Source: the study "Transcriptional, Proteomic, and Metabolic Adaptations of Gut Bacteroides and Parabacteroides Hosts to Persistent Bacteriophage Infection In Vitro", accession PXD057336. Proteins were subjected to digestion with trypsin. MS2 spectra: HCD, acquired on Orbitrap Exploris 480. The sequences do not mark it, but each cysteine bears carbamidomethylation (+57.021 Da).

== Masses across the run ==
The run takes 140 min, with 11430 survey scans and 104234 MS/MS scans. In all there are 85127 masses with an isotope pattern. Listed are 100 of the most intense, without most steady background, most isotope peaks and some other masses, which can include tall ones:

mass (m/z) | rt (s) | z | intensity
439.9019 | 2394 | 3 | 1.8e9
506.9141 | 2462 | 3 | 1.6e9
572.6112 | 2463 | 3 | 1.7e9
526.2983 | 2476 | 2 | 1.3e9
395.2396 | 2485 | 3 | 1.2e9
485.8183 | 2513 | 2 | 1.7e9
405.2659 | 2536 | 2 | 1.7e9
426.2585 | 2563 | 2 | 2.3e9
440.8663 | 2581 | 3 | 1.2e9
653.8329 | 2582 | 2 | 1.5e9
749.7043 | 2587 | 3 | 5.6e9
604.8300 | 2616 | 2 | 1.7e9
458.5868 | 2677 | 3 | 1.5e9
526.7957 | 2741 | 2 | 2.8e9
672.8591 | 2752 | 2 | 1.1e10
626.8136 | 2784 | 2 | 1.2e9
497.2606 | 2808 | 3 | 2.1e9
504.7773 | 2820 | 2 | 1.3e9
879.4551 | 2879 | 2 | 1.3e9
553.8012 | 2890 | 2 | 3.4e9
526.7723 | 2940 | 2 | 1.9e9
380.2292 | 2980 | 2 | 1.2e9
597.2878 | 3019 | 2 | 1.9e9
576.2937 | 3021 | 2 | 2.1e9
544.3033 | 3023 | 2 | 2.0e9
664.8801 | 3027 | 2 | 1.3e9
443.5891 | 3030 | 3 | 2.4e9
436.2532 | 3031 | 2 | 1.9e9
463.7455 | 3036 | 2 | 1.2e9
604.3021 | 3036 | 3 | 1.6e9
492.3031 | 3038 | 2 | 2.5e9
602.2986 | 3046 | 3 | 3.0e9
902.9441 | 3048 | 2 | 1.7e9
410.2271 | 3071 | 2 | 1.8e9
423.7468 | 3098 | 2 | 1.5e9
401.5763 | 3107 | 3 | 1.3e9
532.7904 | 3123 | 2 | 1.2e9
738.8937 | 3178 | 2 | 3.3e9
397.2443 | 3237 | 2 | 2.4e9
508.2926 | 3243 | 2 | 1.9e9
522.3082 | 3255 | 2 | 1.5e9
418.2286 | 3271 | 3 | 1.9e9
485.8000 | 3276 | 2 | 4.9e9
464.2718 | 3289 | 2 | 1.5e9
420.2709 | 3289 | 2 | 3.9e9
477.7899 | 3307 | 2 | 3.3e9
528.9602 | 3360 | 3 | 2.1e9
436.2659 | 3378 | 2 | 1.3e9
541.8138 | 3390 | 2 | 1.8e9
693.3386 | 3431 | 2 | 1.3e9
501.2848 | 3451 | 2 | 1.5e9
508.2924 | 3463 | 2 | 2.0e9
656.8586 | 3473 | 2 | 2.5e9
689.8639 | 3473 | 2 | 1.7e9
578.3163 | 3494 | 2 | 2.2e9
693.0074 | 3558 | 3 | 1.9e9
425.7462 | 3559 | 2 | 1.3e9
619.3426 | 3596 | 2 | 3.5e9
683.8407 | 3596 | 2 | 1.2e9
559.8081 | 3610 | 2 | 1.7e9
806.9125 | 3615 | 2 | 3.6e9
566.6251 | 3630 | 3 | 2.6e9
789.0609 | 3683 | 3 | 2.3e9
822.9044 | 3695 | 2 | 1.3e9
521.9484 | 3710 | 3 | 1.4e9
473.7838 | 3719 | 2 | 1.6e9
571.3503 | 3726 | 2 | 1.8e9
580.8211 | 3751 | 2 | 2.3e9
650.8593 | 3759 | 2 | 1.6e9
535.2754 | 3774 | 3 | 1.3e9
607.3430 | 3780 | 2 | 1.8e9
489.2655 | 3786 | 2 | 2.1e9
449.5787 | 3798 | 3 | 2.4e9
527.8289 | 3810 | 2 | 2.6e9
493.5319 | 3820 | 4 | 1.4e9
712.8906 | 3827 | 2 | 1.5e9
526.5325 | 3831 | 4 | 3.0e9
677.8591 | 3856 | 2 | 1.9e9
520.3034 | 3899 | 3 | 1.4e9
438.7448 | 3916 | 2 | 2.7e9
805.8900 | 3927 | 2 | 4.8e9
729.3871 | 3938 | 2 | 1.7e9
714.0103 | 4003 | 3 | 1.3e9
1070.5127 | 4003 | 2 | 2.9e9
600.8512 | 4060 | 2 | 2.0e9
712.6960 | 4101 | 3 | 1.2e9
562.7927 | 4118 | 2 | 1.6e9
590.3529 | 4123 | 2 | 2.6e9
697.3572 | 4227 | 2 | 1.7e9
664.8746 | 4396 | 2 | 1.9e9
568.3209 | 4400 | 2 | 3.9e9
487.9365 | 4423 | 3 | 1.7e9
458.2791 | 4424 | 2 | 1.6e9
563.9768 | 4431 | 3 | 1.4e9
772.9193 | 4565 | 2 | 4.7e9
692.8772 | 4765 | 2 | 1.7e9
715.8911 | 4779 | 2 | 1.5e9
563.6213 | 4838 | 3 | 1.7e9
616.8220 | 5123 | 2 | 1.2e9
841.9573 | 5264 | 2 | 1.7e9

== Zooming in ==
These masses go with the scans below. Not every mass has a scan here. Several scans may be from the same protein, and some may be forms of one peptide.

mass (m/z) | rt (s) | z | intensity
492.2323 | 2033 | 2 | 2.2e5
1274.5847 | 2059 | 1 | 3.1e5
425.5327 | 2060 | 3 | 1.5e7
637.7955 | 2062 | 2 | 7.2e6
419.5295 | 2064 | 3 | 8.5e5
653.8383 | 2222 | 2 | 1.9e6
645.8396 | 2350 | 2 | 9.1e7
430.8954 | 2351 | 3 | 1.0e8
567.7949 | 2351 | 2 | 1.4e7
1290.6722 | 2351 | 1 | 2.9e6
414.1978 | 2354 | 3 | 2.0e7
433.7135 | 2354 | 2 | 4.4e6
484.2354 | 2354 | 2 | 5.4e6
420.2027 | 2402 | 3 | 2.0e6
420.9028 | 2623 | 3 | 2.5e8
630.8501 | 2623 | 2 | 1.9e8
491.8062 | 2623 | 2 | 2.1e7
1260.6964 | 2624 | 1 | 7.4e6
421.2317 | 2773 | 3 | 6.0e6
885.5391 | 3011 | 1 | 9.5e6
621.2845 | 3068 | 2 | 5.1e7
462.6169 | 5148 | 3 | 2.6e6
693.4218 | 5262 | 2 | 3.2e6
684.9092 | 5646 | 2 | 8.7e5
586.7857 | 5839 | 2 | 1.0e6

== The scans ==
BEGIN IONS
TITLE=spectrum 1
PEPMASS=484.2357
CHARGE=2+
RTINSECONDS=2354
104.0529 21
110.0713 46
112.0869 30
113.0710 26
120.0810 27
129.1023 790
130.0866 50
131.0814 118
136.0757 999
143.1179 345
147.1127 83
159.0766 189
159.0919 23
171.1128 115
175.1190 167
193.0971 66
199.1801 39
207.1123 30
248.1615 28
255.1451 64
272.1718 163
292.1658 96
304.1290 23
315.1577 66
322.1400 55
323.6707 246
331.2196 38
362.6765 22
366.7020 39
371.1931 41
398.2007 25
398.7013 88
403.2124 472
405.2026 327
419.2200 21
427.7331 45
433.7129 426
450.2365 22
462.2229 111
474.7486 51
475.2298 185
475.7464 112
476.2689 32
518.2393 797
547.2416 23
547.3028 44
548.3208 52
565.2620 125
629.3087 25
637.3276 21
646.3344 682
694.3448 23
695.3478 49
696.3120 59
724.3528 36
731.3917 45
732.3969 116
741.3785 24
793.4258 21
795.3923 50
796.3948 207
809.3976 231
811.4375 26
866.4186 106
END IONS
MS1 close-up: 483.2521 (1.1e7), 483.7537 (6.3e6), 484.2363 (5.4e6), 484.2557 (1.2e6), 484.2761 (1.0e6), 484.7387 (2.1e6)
Possible sequences:
* TGYKDMPR (confidence 0.99)
Peaks accounted for: [(175.1190, "y1"), (272.1718, "y2"), (403.2124, "y3"), (518.2393, "y4"), (646.3344, "y5"), (323.6707, "y5^2"), (809.3976, "y6"), (405.2026, "y6^2"), (866.4186, "y7"), (433.7129, "y7^2"), (159.0766, "b2"), (322.1400, "b3"), (450.2365, "b4"), (565.2620, "b5"), (255.1451, "y2-NH3"), (629.3087, "y5-NH3"), (315.1577, "y5-NH3^2"), (304.1290, "b3-H2O"), (131.0814, "a2"), (475.2298, "parent-H2O^2"), (292.1658, "internal YK"), (104.0529, "M immonium"), (112.0869, "R-NH3 immonium"), (136.0757, "Y immonium")]

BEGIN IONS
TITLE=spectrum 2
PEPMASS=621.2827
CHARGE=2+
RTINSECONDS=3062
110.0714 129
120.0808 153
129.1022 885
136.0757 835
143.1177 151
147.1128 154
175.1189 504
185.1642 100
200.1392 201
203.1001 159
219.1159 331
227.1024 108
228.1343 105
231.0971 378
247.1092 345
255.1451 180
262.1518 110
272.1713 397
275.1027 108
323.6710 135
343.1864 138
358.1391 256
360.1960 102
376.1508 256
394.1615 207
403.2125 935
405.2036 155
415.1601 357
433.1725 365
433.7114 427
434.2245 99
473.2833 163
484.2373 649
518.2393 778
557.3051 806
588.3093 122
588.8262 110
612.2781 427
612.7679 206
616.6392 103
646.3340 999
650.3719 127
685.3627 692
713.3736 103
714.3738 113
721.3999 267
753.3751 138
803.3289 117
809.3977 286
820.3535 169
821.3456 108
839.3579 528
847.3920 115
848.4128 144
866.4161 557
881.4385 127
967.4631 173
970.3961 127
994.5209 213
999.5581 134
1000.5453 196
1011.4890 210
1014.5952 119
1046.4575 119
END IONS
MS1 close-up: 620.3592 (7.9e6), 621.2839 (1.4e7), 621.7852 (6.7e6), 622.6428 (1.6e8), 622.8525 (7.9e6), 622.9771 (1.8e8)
Compared with scan 1, the neutral mass is about 274.09 Da heavier. Shared peaks include that scan's y3, y4, y5, y5^2, y6, y6^2, y7 and y7^2. Moved by the same mass: that scan's b2 to 433.1725 (b4 here), b5 to 839.3579 (b7 here).
Possible sequences:
* [Gln->pyro-Glu]-QYTGYKDMPR (confidence 0.99)
Peaks accounted for: [(175.1189, "y1"), (272.1713, "y2"), (403.2125, "y3"), (518.2393, "y4"), (646.3340, "y5"), (323.6710, "y5^2"), (809.3977, "y6"), (405.2036, "y6^2"), (866.4161, "y7"), (433.7114, "y7^2"), (967.4631, "y8"), (484.2373, "y8^2"), (275.1027, "b2"), (376.1508, "b3"), (433.1725, "b4"), (839.3579, "b7"), (970.3961, "b8"), (255.1451, "y2-NH3"), (848.4128, "y7-H2O"), (358.1391, "b3-H2O"), (415.1601, "b4-H2O"), (821.3456, "b7-H2O"), (247.1092, "a2"), (612.2781, "parent-H2O^2"), (612.7679, "parent-NH3^2"), (136.0757, "Y immonium")]

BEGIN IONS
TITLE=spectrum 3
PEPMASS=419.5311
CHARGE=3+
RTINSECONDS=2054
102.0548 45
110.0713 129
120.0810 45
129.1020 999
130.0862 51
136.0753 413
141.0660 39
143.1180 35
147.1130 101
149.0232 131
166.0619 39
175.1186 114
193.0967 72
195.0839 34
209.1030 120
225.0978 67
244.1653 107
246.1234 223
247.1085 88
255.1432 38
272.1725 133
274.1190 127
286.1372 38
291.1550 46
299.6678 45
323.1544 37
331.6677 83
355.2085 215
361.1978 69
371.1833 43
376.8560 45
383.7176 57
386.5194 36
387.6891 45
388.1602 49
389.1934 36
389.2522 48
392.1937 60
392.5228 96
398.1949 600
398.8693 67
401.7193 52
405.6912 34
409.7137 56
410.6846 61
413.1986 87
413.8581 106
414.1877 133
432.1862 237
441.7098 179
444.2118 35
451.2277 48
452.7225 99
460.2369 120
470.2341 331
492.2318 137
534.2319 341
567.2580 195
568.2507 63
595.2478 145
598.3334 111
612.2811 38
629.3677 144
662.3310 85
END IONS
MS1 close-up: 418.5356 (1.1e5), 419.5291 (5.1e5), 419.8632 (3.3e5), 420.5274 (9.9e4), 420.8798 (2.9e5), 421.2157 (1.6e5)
Possible sequences:
* QYT[Dehydrated]GYKDM[Oxidation]PR (confidence 0.50)
* other (confidence 0.50)
Peaks accounted for: [(175.1186, "y1"), (272.1725, "y2"), (534.2319, "y4"), (662.3310, "y5"), (331.6677, "y5^2"), (413.1986, "y6^2"), (441.7098, "y7^2"), (432.1862, "b4"), (595.2478, "b5"), (255.1432, "y2-NH3"), (355.2085, "y3-CH4SO"), (470.2341, "y4-CH4SO"), (598.3334, "y5-CH4SO"), (299.6678, "y5-CH4SO^2"), (323.1544, "y5-NH3^2"), (409.7137, "y7-CH4SO^2"), (274.1190, "b2-H2O"), (410.6846, "b7-H2O^2"), (567.2580, "a5"), (398.1949, "parent-CH4SO^3"), (413.8581, "parent-NH3^3"), (136.0753, "Y immonium")]

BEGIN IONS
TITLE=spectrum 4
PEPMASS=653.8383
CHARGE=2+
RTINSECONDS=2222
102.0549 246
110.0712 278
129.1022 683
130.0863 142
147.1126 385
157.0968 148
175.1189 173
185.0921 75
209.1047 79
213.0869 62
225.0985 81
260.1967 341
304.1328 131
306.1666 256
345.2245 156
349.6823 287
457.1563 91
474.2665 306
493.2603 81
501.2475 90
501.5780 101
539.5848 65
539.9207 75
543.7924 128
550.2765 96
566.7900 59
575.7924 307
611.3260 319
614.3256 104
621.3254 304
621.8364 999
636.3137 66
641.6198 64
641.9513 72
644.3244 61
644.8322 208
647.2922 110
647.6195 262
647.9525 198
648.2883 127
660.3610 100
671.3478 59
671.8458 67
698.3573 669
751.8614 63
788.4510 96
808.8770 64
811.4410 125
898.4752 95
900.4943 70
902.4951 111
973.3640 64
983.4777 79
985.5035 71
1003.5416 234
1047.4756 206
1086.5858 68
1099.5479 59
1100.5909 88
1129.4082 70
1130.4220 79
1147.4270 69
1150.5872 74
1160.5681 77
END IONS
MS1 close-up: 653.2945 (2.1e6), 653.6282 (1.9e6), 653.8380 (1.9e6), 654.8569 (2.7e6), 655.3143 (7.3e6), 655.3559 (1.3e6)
Possible sequences:
* GVM[Oxidation]TNKEAAELK (confidence 0.99)
Peaks accounted for: [(147.1126, "y1"), (260.1967, "y2"), (660.3610, "y6"), (788.4510, "y7"), (902.4951, "y8"), (1003.5416, "y9"), (1150.5872, "y10"), (575.7924, "y10^2"), (157.0968, "b2"), (304.1328, "b3"), (1047.4756, "b10"), (1160.5681, "b11"), (130.0863, "y1-NH3"), (1086.5858, "y10-CH4SO"), (543.7924, "y10-CH4SO^2"), (566.7900, "y10-H2O^2"), (983.4777, "b10-CH4SO"), (129.1022, "a2"), (621.8364, "parent-CH4SO^2"), (644.8322, "parent-H2O^2"), (102.0549, "E immonium")]

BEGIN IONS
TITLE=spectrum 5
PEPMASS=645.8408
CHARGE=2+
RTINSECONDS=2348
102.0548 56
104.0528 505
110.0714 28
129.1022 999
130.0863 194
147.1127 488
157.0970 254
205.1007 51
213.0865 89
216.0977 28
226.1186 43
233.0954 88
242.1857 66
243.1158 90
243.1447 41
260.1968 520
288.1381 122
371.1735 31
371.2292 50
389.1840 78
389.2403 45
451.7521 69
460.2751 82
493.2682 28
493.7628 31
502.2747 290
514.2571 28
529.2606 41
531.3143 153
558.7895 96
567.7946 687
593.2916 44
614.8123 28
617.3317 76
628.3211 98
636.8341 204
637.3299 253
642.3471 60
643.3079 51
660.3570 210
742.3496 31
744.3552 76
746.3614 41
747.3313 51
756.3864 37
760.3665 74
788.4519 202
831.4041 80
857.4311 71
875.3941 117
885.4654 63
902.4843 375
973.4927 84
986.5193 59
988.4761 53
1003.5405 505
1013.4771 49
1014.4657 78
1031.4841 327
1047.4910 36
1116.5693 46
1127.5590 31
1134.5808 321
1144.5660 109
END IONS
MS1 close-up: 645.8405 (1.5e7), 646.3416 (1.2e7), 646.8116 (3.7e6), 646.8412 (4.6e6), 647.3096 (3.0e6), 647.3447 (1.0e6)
Compared with scan 4, the neutral mass is about 16.00 Da lighter. Shared peaks include that scan's b2, y1, y2, y6, y7 and y9. Moved by the same mass, divided by the ion's charge: scan 4's b3 to 288.1381, b10 to 1031.4841, b11 to 1144.5660, y10 to 1134.5808, y10^2 to 567.7946.
Possible sequences:
* GVMTNKEAAELK (confidence 0.99)
Peaks accounted for: [(147.1127, "y1"), (260.1968, "y2"), (389.2403, "y3"), (460.2751, "y4"), (531.3143, "y5"), (660.3570, "y6"), (788.4519, "y7"), (451.7521, "y8^2"), (1003.5405, "y9"), (502.2747, "y9^2"), (1134.5808, "y10"), (567.7946, "y10^2"), (617.3317, "y11^2"), (157.0970, "b2"), (288.1381, "b3"), (389.1840, "b4"), (760.3665, "b7"), (831.4041, "b8"), (1031.4841, "b10"), (1144.5660, "b11"), (130.0863, "y1-NH3"), (242.1857, "y2-H2O"), (371.2292, "y3-H2O"), (642.3471, "y6-H2O"), (885.4654, "y8-NH3"), (986.5193, "y9-NH3"), (493.2682, "y9-H2O^2"), (493.7628, "y9-NH3^2"), (1116.5693, "y10-H2O"), (558.7895, "y10-H2O^2"), (371.1735, "b4-H2O"), (742.3496, "b7-H2O"), (1013.4771, "b10-H2O"), (1014.4657, "b10-NH3"), (129.1022, "a2"), (636.8341, "parent-H2O^2"), (637.3299, "parent-NH3^2"), (205.1007, "internal MT-CO"), (216.0977, "internal TN"), (233.0954, "internal MT"), (243.1447, "internal NK"), (102.0548, "E immonium"), (104.0528, "M immonium")]

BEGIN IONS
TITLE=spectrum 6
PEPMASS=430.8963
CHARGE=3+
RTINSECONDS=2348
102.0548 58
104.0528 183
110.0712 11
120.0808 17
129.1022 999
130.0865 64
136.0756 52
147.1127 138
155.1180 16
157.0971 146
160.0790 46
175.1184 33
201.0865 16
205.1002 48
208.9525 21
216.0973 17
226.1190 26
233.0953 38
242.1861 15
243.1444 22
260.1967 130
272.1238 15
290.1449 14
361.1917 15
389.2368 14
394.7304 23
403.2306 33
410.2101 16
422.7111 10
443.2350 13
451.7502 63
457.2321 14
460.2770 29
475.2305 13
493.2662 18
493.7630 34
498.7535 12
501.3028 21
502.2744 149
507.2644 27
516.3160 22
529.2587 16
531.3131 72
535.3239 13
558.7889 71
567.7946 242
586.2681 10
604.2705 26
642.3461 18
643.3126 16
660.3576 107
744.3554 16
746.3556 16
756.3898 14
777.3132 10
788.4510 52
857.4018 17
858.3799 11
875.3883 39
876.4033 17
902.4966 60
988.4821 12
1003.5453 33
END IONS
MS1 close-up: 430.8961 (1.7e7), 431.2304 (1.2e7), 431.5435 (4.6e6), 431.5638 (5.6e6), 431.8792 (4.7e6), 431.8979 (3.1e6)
The same neutral mass as scan 5, at another charge and at about the same time. The peaks in common include that scan's y4, y5, y6, y7, y8^2, y9, y9^2 and y10^2.
Possible sequences:
* GVMTNKEAAELK (confidence 0.99)
Peaks accounted for: [(147.1127, "y1"), (260.1967, "y2"), (389.2368, "y3"), (460.2770, "y4"), (531.3131, "y5"), (660.3576, "y6"), (788.4510, "y7"), (394.7304, "y7^2"), (902.4966, "y8"), (451.7502, "y8^2"), (1003.5453, "y9"), (502.2744, "y9^2"), (567.7946, "y10^2"), (157.0971, "b2"), (130.0865, "y1-NH3"), (242.1861, "y2-H2O"), (642.3461, "y6-H2O"), (443.2350, "y8-NH3^2"), (493.2662, "y9-H2O^2"), (493.7630, "y9-NH3^2"), (558.7889, "y10-H2O^2"), (129.1022, "a2"), (201.0865, "internal EA"), (205.1002, "internal MT-CO"), (216.0973, "internal TN"), (233.0953, "internal MT"), (243.1444, "internal NK"), (272.1238, "internal EAA"), (475.2305, "internal MTNK"), (102.0548, "E immonium"), (104.0528, "M immonium")]

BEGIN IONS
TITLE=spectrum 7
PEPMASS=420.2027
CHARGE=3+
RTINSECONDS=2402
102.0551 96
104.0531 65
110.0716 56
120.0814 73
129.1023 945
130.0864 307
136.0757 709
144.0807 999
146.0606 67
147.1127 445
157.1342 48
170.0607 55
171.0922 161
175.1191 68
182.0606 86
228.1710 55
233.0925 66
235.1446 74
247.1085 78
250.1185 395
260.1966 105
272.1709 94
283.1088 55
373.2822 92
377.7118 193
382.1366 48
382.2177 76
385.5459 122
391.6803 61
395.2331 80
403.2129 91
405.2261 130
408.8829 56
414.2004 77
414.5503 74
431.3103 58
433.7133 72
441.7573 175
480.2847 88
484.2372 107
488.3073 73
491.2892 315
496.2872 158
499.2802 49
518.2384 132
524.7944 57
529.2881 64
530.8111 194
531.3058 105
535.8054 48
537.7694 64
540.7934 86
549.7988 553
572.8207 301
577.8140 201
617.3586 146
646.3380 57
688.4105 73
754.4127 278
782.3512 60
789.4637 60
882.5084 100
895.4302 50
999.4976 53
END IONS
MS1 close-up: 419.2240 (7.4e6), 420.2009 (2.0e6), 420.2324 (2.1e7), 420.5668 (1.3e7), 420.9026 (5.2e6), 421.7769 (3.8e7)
Relative to scan 2, this peptide measures about 17.04 Da heavier. Recurring here: that scan's y1, y2, y3, y4, y5, y7^2 and y8^2.
Possible sequences:
* QYTGYKDMPR (confidence 0.90)
Peaks accounted for: [(175.1191, "y1"), (272.1709, "y2"), (403.2129, "y3"), (518.2384, "y4"), (646.3380, "y5"), (433.7133, "y7^2"), (484.2372, "y8^2"), (414.2004, "parent-H2O^3"), (104.0531, "M immonium"), (136.0757, "Y immonium")]
Further peaks fit a co-eluting peptide: NYVKHEDLLK (3+, m/z 420.23): y1 147.1127, y2 260.1966, y3 373.2822, y4 488.3073, y6 754.4127, y7 882.5084

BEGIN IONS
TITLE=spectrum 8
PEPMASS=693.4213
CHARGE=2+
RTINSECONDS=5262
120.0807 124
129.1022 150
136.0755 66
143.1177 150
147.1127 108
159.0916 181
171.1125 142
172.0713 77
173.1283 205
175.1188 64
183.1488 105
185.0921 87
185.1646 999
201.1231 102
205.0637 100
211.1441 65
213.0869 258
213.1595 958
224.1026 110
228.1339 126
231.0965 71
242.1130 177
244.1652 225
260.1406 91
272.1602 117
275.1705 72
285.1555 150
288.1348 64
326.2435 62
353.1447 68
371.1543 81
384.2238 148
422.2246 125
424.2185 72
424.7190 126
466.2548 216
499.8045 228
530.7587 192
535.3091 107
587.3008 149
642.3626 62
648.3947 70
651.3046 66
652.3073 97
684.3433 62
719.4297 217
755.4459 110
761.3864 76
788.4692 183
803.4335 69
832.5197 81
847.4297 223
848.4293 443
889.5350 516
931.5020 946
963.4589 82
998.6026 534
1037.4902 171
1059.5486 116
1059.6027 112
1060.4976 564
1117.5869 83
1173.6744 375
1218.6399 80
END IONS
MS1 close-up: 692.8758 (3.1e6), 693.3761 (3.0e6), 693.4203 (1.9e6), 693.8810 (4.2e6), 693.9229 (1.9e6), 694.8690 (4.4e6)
Possible sequences:
* VINGLGIAIISTSK (confidence 0.99)
Peaks accounted for: [(147.1127, "y1"), (422.2246, "y4"), (535.3091, "y5"), (648.3947, "y6"), (719.4297, "y7"), (832.5197, "y8"), (889.5350, "y9"), (1173.6744, "y12"), (213.1595, "b2"), (384.2238, "b4"), (129.1022, "y1-H2O"), (185.1646, "a2"), (228.1339, "internal GLG"), (285.1555, "internal ING")]

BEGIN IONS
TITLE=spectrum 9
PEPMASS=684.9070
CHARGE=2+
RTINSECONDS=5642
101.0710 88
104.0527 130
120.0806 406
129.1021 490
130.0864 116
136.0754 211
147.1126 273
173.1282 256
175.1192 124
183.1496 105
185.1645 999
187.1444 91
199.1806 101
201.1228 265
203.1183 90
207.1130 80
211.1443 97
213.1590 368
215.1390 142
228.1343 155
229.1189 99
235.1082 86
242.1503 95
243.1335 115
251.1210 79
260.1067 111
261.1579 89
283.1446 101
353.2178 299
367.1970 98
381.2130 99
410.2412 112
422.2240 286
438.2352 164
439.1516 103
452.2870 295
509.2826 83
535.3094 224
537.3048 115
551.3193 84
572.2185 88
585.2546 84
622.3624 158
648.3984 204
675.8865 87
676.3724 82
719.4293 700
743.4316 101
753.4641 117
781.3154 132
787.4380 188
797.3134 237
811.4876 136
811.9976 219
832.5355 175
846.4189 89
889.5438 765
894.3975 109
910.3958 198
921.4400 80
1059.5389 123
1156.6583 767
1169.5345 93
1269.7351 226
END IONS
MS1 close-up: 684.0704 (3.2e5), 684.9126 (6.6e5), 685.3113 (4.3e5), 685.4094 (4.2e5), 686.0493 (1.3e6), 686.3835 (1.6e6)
Relative to scan 8, this peptide measures about 17.03 Da lighter. Shared peaks include scan 8's b2, y1, y4, y5, y6, y7 and y9. Shifted by that mass: that scan's b4 to 367.1970, y12 to 1156.6583.
Possible sequences:
* VIN[Ammonia-loss]GLGIAIISTSK (confidence 0.70)
* other (confidence 0.30)
Peaks accounted for: [(147.1126, "y1"), (422.2240, "y4"), (535.3094, "y5"), (648.3984, "y6"), (719.4293, "y7"), (889.5438, "y9"), (1156.6583, "y12"), (1269.7351, "y13"), (213.1590, "b2"), (367.1970, "b4"), (537.3048, "b6"), (129.1021, "y1-H2O"), (130.0864, "y1-NH3"), (185.1645, "a2"), (173.1282, "internal IS-CO"), (201.1228, "internal IS"), (228.1343, "internal GLG"), (242.1503, "internal GIA"), (381.2130, "internal IN[Ammonia-loss]GL")]

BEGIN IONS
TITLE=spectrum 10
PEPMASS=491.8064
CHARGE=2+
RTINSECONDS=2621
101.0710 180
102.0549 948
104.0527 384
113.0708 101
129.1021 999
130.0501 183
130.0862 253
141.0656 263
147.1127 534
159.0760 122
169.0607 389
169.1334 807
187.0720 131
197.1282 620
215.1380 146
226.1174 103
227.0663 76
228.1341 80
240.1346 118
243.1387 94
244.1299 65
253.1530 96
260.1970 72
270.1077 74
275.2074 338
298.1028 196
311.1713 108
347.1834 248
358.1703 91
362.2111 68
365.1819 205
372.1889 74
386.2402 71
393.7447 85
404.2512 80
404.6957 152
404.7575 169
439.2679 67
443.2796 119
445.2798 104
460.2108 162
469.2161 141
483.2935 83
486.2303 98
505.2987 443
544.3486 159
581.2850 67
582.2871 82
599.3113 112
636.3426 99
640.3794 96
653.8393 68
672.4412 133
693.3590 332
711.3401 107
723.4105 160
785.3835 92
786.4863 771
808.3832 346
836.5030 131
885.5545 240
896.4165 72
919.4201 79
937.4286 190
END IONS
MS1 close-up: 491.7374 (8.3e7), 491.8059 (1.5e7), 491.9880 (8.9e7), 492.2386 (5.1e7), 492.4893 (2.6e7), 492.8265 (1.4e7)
Possible sequences:
* PVNKVNAIK (confidence 0.99)
Peaks accounted for: [(147.1127, "y1"), (260.1970, "y2"), (445.2798, "y4"), (544.3486, "y5"), (672.4412, "y6"), (786.4863, "y7"), (393.7447, "y7^2"), (885.5545, "y8"), (443.2796, "y8^2"), (197.1282, "b2"), (311.1713, "b3"), (439.2679, "b4"), (723.4105, "b7"), (362.2111, "b7^2"), (836.5030, "b8"), (129.1021, "y1-H2O"), (130.0862, "y1-NH3"), (169.1334, "a2"), (483.2935, "parent-NH3^2")]

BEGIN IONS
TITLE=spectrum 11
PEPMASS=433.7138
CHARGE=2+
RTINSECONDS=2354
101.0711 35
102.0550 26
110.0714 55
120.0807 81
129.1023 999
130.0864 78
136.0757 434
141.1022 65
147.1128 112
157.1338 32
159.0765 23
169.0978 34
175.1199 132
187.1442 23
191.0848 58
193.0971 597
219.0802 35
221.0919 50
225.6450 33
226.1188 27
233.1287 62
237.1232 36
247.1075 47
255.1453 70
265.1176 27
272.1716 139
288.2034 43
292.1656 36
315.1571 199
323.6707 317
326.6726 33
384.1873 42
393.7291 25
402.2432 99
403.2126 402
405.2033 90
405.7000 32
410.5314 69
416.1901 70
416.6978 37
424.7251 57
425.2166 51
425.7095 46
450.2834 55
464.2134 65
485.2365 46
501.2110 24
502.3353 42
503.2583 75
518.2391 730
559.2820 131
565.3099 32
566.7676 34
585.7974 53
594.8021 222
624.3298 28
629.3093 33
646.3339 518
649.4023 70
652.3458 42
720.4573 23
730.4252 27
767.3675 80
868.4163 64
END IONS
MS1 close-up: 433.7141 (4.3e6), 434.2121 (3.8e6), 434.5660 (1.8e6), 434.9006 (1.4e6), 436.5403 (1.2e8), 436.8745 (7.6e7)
Compared with scan 1, this peptide measures about 101.04 Da lighter. The two peak together, so the shorter may have broken off the longer in the ion source. Recurring here: scan 1's y1, y2, y3, y4, y5, y5^2 and y6^2. Shifted by that mass: that scan's b3 to 221.0919 (b2 here), b5 to 464.2134 (b4 here).
Possible sequences:
* GYKDMPR (confidence 0.99)
Peaks accounted for: [(175.1199, "y1"), (272.1716, "y2"), (403.2126, "y3"), (518.2391, "y4"), (646.3339, "y5"), (323.6707, "y5^2"), (405.2033, "y6^2"), (221.0919, "b2"), (464.2134, "b4"), (255.1453, "y2-NH3"), (501.2110, "y4-NH3"), (629.3093, "y5-NH3"), (315.1571, "y5-NH3^2"), (193.0971, "a2"), (292.1656, "internal YK"), (136.0757, "Y immonium")]

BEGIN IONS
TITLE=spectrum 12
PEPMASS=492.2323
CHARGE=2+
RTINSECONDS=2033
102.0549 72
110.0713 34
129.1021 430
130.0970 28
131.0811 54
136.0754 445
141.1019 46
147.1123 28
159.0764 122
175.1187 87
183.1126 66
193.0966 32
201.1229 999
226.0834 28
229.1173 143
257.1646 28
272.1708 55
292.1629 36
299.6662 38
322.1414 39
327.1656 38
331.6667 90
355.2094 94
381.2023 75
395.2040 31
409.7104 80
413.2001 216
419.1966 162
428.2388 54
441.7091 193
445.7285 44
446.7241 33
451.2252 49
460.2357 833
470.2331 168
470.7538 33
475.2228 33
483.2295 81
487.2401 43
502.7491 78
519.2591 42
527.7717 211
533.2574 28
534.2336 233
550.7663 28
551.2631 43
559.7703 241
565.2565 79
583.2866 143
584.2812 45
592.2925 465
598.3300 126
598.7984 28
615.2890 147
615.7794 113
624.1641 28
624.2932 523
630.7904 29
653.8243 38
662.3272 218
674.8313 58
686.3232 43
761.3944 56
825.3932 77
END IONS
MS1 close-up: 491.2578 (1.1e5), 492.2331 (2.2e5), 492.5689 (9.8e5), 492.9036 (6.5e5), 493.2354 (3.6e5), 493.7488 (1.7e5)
Compared with scan 1, the neutral mass is about 15.99 Da heavier. Recurring here: scan 1's b2, b3, b5, y1 and y2. Moved by the same mass, divided by the ion's charge: scan 1's y4 to 534.2336, y5 to 662.3272, y5^2 to 331.6667, y6 to 825.3932, y6^2 to 413.2001.
Possible sequences:
* TGYKDM[Oxidation]PR (confidence 0.99)
Peaks accounted for: [(175.1187, "y1"), (272.1708, "y2"), (534.2336, "y4"), (662.3272, "y5"), (331.6667, "y5^2"), (825.3932, "y6"), (413.2001, "y6^2"), (441.7091, "y7^2"), (159.0764, "b2"), (322.1414, "b3"), (565.2565, "b5"), (355.2094, "y3-CH4SO"), (470.2331, "y4-CH4SO"), (598.3300, "y5-CH4SO"), (299.6662, "y5-CH4SO^2"), (761.3944, "y6-CH4SO"), (381.2023, "y6-CH4SO^2"), (409.7104, "y7-CH4SO^2"), (131.0811, "a2"), (460.2357, "parent-CH4SO^2"), (483.2295, "parent-H2O^2"), (136.0754, "Y immonium")]

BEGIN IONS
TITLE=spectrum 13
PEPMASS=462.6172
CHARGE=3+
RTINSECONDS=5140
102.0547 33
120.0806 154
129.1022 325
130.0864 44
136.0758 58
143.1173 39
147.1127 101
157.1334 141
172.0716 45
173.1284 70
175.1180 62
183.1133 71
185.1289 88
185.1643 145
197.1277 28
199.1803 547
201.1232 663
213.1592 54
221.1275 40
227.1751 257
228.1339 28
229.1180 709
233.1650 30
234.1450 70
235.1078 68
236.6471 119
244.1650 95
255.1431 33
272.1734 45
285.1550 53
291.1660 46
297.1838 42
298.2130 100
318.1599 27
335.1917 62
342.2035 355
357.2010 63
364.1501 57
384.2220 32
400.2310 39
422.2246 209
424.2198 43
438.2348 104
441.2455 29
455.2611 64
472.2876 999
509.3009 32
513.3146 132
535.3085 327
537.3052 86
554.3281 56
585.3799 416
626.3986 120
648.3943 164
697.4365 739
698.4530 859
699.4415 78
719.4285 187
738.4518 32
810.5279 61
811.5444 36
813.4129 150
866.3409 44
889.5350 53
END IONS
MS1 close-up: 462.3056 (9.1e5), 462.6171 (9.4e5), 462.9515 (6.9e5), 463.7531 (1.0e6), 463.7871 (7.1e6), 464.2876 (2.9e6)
Same neutral mass as scan 8, at another charge, but 2 min earlier. The peaks in common include that scan's b2, b4, y1, y4, y5, y6, y7 and y9.
Possible sequences:
* VINGLGIAIISTSK (confidence 0.99)
Peaks accounted for: [(147.1127, "y1"), (234.1450, "y2"), (335.1917, "y3"), (422.2246, "y4"), (535.3085, "y5"), (648.3943, "y6"), (719.4285, "y7"), (889.5350, "y9"), (213.1592, "b2"), (384.2220, "b4"), (554.3281, "b6"), (738.4518, "b8"), (129.1022, "y1-H2O"), (130.0864, "y1-NH3"), (537.3052, "b6-NH3"), (185.1643, "a2")]

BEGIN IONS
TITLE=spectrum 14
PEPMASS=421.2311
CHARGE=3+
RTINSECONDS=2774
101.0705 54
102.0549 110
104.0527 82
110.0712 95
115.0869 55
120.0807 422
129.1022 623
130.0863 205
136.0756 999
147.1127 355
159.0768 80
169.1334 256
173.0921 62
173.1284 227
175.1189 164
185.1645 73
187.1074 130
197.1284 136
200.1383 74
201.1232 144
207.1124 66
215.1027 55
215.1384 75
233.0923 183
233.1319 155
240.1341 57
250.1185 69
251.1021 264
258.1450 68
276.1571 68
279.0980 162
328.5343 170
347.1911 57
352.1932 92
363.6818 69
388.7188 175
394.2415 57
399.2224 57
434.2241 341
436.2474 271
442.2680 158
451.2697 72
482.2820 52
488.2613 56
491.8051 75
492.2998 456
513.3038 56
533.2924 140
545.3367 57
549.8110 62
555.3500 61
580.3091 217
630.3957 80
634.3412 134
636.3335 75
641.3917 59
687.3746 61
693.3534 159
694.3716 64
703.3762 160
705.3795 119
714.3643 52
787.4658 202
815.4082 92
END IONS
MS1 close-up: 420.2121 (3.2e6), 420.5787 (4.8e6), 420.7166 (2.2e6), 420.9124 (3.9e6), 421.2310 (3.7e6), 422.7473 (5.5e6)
Possible sequences:
* YDPVNKVN[Deamidated]AIK (confidence 0.80)
* YDPVN[Deamidated]KVNAIK (confidence 0.10)
The peaks do not settle the modification site.
Peaks accounted for (best match): [(147.1127, "y1"), (545.3367, "y5"), (787.4658, "y7"), (394.2415, "y7^2"), (492.2998, "y9^2"), (328.5343, "y9^3"), (549.8110, "y10^2"), (279.0980, "b2"), (129.1022, "y1-H2O"), (130.0863, "y1-NH3"), (251.1021, "a2"), (399.2224, "internal VN[Deamidated]AI"), (136.0756, "Y immonium")]

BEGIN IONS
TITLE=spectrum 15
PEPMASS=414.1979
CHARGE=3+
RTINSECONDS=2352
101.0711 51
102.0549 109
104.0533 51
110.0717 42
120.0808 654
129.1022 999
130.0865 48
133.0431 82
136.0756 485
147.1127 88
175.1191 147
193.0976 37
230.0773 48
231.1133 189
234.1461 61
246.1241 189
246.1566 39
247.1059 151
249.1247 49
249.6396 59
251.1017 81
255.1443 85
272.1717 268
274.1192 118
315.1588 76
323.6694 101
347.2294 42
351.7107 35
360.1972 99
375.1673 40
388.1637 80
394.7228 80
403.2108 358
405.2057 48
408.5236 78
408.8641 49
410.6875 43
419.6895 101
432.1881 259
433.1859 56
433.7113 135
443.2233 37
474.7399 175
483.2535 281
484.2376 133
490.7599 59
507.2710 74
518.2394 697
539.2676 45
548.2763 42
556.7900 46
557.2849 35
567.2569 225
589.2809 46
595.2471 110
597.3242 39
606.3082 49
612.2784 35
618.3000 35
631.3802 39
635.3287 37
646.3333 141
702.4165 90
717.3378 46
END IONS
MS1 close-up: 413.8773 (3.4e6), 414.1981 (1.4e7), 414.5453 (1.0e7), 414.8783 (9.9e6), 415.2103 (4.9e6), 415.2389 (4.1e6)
Possible sequences:
* QYT[Dehydrated]GYKDMPR (confidence 0.45)
* other (confidence 0.55)
Peaks accounted for: [(175.1191, "y1"), (272.1717, "y2"), (403.2108, "y3"), (518.2394, "y4"), (646.3333, "y5"), (323.6694, "y5^2"), (405.2057, "y6^2"), (433.7113, "y7^2"), (375.1673, "b3"), (432.1881, "b4"), (595.2471, "b5"), (419.6895, "b7^2"), (255.1443, "y2-NH3"), (315.1588, "y5-NH3^2"), (274.1192, "b2-H2O"), (410.6875, "b7-H2O^2"), (101.0711, "a1"), (567.2569, "a5"), (408.5236, "parent-NH3^3"), (247.1059, "internal YT[Dehydrated]"), (104.0533, "M immonium"), (136.0756, "Y immonium")]

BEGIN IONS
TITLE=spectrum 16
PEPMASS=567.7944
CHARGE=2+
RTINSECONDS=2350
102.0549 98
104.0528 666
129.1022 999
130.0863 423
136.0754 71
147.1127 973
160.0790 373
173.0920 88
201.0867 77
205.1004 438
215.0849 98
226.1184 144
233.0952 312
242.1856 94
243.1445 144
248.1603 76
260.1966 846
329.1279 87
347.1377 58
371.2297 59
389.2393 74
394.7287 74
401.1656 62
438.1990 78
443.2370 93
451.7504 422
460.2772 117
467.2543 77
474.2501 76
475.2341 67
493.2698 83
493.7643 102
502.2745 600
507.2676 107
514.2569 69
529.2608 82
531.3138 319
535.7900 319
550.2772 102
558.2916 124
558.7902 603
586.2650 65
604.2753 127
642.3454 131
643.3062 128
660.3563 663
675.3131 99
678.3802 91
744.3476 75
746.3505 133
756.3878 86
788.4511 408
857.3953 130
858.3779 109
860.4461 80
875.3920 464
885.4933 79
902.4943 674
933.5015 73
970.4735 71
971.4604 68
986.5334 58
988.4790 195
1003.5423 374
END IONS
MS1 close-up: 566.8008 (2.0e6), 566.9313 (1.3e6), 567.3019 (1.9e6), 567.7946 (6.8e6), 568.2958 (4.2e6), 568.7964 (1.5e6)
Relative to scan 5, this peptide measures about 156.09 Da lighter. The two peak together, so the shorter may have broken off the longer in the ion source. The peaks in common include that scan's y3, y4, y5, y6, y7, y8^2, y9 and y9^2. Moved by the same mass: that scan's b4 to 233.0952 (b2 here), b7 to 604.2753 (b5 here), b8 to 675.3131 (b6 here), b10 to 875.3920 (b8 here), b11 to 988.4790 (b9 here).
Possible sequences:
* MTNKEAAELK (confidence 0.99)
Peaks accounted for: [(147.1127, "y1"), (260.1966, "y2"), (389.2393, "y3"), (460.2772, "y4"), (531.3138, "y5"), (660.3563, "y6"), (788.4511, "y7"), (394.7287, "y7^2"), (902.4943, "y8"), (451.7504, "y8^2"), (1003.5423, "y9"), (502.2745, "y9^2"), (233.0952, "b2"), (347.1377, "b3"), (475.2341, "b4"), (604.2753, "b5"), (675.3131, "b6"), (746.3505, "b7"), (875.3920, "b8"), (438.1990, "b8^2"), (988.4790, "b9"), (129.1022, "y1-H2O"), (130.0863, "y1-NH3"), (242.1856, "y2-H2O"), (371.2297, "y3-H2O"), (642.3454, "y6-H2O"), (443.2370, "y8-NH3^2"), (493.2698, "y9-H2O^2"), (493.7643, "y9-NH3^2"), (215.0849, "b2-H2O"), (329.1279, "b3-H2O"), (586.2650, "b5-H2O"), (970.4735, "b9-H2O"), (205.1004, "a2"), (558.7902, "parent-H2O^2"), (173.0920, "internal EA-CO"), (201.0867, "internal EA"), (243.1445, "internal NK"), (401.1656, "internal EAAE"), (102.0549, "E immonium"), (104.0528, "M immonium")]

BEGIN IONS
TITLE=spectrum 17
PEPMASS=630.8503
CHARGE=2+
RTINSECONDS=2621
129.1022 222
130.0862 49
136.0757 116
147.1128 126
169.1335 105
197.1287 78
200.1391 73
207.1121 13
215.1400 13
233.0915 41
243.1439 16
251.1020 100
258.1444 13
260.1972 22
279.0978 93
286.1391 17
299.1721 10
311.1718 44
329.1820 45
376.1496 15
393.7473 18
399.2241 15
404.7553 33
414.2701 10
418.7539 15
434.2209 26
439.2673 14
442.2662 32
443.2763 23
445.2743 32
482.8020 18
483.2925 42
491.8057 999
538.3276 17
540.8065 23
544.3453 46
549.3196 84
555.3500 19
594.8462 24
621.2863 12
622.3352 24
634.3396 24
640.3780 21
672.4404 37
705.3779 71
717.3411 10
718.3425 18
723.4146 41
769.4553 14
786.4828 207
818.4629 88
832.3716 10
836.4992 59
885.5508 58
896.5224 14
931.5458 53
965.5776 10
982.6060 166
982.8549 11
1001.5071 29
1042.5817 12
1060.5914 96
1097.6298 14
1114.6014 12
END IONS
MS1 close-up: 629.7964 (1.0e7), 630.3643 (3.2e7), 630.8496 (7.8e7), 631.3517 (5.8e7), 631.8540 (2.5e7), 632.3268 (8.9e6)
Relative to scan 10, this peptide measures about 278.09 Da heavier. The two peak together, so the shorter may have broken off the longer in the ion source. Recurring here: that scan's y2, y4, y5, y6, y7, y7^2, y8 and y8^2. Moved by the same mass: that scan's b7 to 1001.5071 (b9 here).
Possible sequences:
* YDPVNKVNAIK (confidence 0.99)
Peaks accounted for: [(147.1128, "y1"), (260.1972, "y2"), (445.2743, "y4"), (544.3453, "y5"), (672.4404, "y6"), (786.4828, "y7"), (393.7473, "y7^2"), (885.5508, "y8"), (443.2763, "y8^2"), (982.6060, "y9"), (491.8057, "y9^2"), (1097.6298, "y10"), (549.3196, "y10^2"), (279.0978, "b2"), (376.1496, "b3"), (1001.5071, "b9"), (129.1022, "y1-H2O"), (130.0862, "y1-NH3"), (769.4553, "y7-NH3"), (965.5776, "y9-NH3"), (483.2925, "y9-NH3^2"), (540.8065, "y10-NH3^2"), (251.1020, "a2"), (622.3352, "parent-NH3^2"), (169.1335, "internal PV-CO"), (197.1287, "internal PV"), (243.1439, "internal NK"), (299.1721, "internal NAI"), (311.1718, "internal PVN"), (439.2673, "internal PVNK"), (136.0757, "Y immonium")]
Further peaks fit a co-eluting peptide: AKEIIATVSAEK (2+, m/z 630.36): b2 200.1391, b3 329.1820, b4 442.2662, b5 555.3500, y6 634.3396, y7 705.3779, y8 818.4629, y9 931.5458, y10 1060.5914

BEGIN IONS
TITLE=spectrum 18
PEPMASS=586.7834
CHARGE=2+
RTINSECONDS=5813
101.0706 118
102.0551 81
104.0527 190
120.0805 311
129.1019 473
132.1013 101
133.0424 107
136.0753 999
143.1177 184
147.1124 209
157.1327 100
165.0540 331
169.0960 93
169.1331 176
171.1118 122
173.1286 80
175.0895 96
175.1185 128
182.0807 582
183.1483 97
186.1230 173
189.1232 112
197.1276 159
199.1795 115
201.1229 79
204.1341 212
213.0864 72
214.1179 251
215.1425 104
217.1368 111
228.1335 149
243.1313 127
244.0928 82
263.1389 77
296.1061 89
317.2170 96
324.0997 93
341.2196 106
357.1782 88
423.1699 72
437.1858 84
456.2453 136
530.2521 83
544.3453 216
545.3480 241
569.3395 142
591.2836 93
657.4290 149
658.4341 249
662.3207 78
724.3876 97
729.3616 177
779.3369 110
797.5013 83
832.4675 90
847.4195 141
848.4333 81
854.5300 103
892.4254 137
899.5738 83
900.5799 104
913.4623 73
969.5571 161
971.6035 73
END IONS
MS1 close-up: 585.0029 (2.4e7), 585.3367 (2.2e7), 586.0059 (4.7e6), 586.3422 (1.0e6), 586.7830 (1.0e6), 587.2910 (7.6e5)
Possible sequences:
* IGGEVLCYVY (confidence 0.90)
Peaks accounted for: [(182.0807, "y1"), (171.1118, "b2"), (228.1335, "b3"), (357.1782, "b4"), (456.2453, "b5"), (569.3395, "b6"), (729.3616, "b7"), (892.4254, "b8"), (263.1389, "y2-H2O"), (143.1177, "a2"), (244.0928, "internal GGE"), (423.1699, "internal CYV"), (437.1858, "internal LCY"), (102.0551, "E immonium"), (133.0424, "C(cam) immonium"), (136.0753, "Y immonium")]

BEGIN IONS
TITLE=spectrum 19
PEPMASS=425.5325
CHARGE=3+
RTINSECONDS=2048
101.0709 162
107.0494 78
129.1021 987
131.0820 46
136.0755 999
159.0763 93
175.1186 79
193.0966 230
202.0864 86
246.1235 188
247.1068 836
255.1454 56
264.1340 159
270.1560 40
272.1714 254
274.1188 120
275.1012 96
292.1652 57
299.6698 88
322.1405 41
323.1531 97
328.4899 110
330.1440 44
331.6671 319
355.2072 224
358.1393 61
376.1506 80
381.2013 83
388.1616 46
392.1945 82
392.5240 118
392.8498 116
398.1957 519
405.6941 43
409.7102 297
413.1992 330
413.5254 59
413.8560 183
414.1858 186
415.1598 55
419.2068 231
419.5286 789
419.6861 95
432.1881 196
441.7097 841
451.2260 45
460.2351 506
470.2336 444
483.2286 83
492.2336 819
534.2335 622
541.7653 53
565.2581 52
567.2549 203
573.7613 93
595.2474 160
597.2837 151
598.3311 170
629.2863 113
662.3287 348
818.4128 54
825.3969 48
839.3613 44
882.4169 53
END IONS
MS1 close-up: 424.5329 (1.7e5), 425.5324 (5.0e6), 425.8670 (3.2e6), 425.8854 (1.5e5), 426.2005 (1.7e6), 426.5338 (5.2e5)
Compared with scan 7, the neutral mass is about 15.99 Da heavier. Shared peaks include that scan's y1 and y2. Shifted by that mass, divided by the ion's charge: that scan's y3 to 419.2068, y4 to 534.2335, y5 to 662.3287, y7^2 to 441.7097, y8^2 to 492.2336.
Possible sequences:
* QYTGYKDM[Oxidation]PR (confidence 0.99)
Peaks accounted for: [(175.1186, "y1"), (272.1714, "y2"), (419.2068, "y3"), (534.2335, "y4"), (662.3287, "y5"), (331.6671, "y5^2"), (825.3969, "y6"), (413.1992, "y6^2"), (882.4169, "y7"), (441.7097, "y7^2"), (492.2336, "y8^2"), (328.4899, "y8^3"), (573.7613, "y9^2"), (255.1454, "y2-NH3"), (355.2072, "y3-CH4SO"), (470.2336, "y4-CH4SO"), (598.3311, "y5-CH4SO"), (299.6698, "y5-CH4SO^2"), (323.1531, "y5-NH3^2"), (381.2013, "y6-CH4SO^2"), (818.4128, "y7-CH4SO"), (409.7102, "y7-CH4SO^2"), (460.2351, "y8-CH4SO^2"), (483.2286, "y8-H2O^2"), (541.7653, "y9-CH4SO^2"), (274.1188, "b2-H2O"), (275.1012, "b2-NH3"), (376.1506, "b3-NH3"), (432.1881, "b4-H2O"), (595.2474, "b5-H2O"), (839.3613, "b7-NH3"), (419.6861, "b7-H2O^2"), (101.0709, "a1"), (264.1340, "a2"), (419.5286, "parent-H2O^3"), (131.0820, "internal TG-CO"), (159.0763, "internal TG"), (292.1652, "internal YK"), (322.1405, "internal YTG"), (136.0755, "Y immonium")]

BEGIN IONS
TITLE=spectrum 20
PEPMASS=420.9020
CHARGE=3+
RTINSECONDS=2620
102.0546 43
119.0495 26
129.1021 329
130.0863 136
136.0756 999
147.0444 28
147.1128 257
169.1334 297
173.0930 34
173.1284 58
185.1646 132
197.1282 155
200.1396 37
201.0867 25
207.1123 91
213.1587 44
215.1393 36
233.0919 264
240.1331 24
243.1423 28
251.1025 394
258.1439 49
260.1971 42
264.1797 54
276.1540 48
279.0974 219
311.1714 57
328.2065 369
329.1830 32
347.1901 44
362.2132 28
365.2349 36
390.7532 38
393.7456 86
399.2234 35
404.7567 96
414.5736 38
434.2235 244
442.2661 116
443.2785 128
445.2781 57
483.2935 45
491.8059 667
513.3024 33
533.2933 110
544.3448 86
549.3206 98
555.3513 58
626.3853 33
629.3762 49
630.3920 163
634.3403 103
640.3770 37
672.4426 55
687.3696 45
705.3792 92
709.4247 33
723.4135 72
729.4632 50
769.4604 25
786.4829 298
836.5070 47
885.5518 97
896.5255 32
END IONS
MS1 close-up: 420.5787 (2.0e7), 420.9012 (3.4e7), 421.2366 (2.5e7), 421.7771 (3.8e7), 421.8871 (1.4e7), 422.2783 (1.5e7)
Same neutral mass as scan 17, at another charge and at about the same time. Recurring here: scan 17's y5, y6, y7, y7^2, y8, y8^2, y9^2 and y10^2.
Possible sequences:
* YDPVNKVNAIK (confidence 0.99)
Peaks accounted for: [(147.1128, "y1"), (260.1971, "y2"), (445.2781, "y4"), (544.3448, "y5"), (672.4426, "y6"), (786.4829, "y7"), (393.7456, "y7^2"), (885.5518, "y8"), (443.2785, "y8^2"), (491.8059, "y9^2"), (549.3206, "y10^2"), (279.0974, "b2"), (129.1021, "y1-H2O"), (130.0863, "y1-NH3"), (328.2065, "y6-NH3^2"), (769.4604, "y7-NH3"), (483.2935, "y9-NH3^2"), (251.1025, "a2"), (169.1334, "internal PV-CO"), (197.1282, "internal PV"), (311.1714, "internal PVN"), (136.0756, "Y immonium")]
Further peaks fit a co-eluting peptide: AKEIIATVSAEK (3+, m/z 420.58): b2 200.1396, y2 276.1540, b3 329.1830, y3 347.1901, y4 434.2235, b4 442.2661, y5 533.2933, b5 555.3513, b6 626.3853, y6 634.3403, y7 705.3792

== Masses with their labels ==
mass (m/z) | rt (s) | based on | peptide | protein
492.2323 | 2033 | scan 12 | TGYKDM[Oxidation]PR | rpsH
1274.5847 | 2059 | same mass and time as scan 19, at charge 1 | QYTGYKDM[Oxidation]PR | rpsH
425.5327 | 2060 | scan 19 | QYTGYKDM[Oxidation]PR | rpsH
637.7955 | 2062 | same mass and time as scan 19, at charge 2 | QYTGYKDM[Oxidation]PR | rpsH
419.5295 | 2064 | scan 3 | QYT[Dehydrated]GYKDM[Oxidation]PR (only a guess) | rpsH, if the peptide is right
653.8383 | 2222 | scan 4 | GVM[Oxidation]TNKEAAELK | rpsH
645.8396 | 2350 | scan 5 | GVMTNKEAAELK | rpsH
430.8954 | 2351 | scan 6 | GVMTNKEAAELK | rpsH
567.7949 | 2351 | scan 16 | MTNKEAAELK | rpsH
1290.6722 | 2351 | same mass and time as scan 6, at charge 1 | GVMTNKEAAELK | rpsH
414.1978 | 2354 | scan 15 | QYT[Dehydrated]GYKDMPR (only a guess) | rpsH, if the peptide is right
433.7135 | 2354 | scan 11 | GYKDMPR | rpsH
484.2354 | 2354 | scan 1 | TGYKDMPR | rpsH
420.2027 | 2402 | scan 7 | QYTGYKDMPR | rpsH
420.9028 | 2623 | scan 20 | YDPVNKVNAIK | rpsH
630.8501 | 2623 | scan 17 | YDPVNKVNAIK | rpsH
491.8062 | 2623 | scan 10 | PVNKVNAIK | rpsH
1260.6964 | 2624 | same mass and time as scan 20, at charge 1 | YDPVNKVNAIK | rpsH
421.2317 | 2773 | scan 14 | YDPVNKVN[Deamidated]AIK (site uncertain) | rpsH
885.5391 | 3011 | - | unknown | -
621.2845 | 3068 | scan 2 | [Gln->pyro-Glu]-QYTGYKDMPR | rpsH
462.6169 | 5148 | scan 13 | VINGLGIAIISTSK | rpsH
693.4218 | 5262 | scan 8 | VINGLGIAIISTSK | rpsH
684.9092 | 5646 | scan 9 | VIN[Ammonia-loss]GLGIAIISTSK (uncertain) | rpsH, if the peptide is right
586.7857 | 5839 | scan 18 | IGGEVLCYVY | rpsH

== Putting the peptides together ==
- Scans 1, 2, 4, 5, 6, 7, 8, 10, 11, 12, 13, 14, 16, 17, 18, 19 and 20: 9 peptides of Small ribosomal subunit protein uS8 (rpsH, A0A139L2R7, Bacteroides intestinalis). These scans cover residues 64-74 and 86-131 of its 131 residues. Scans 3, 9 and 15 may belong here too.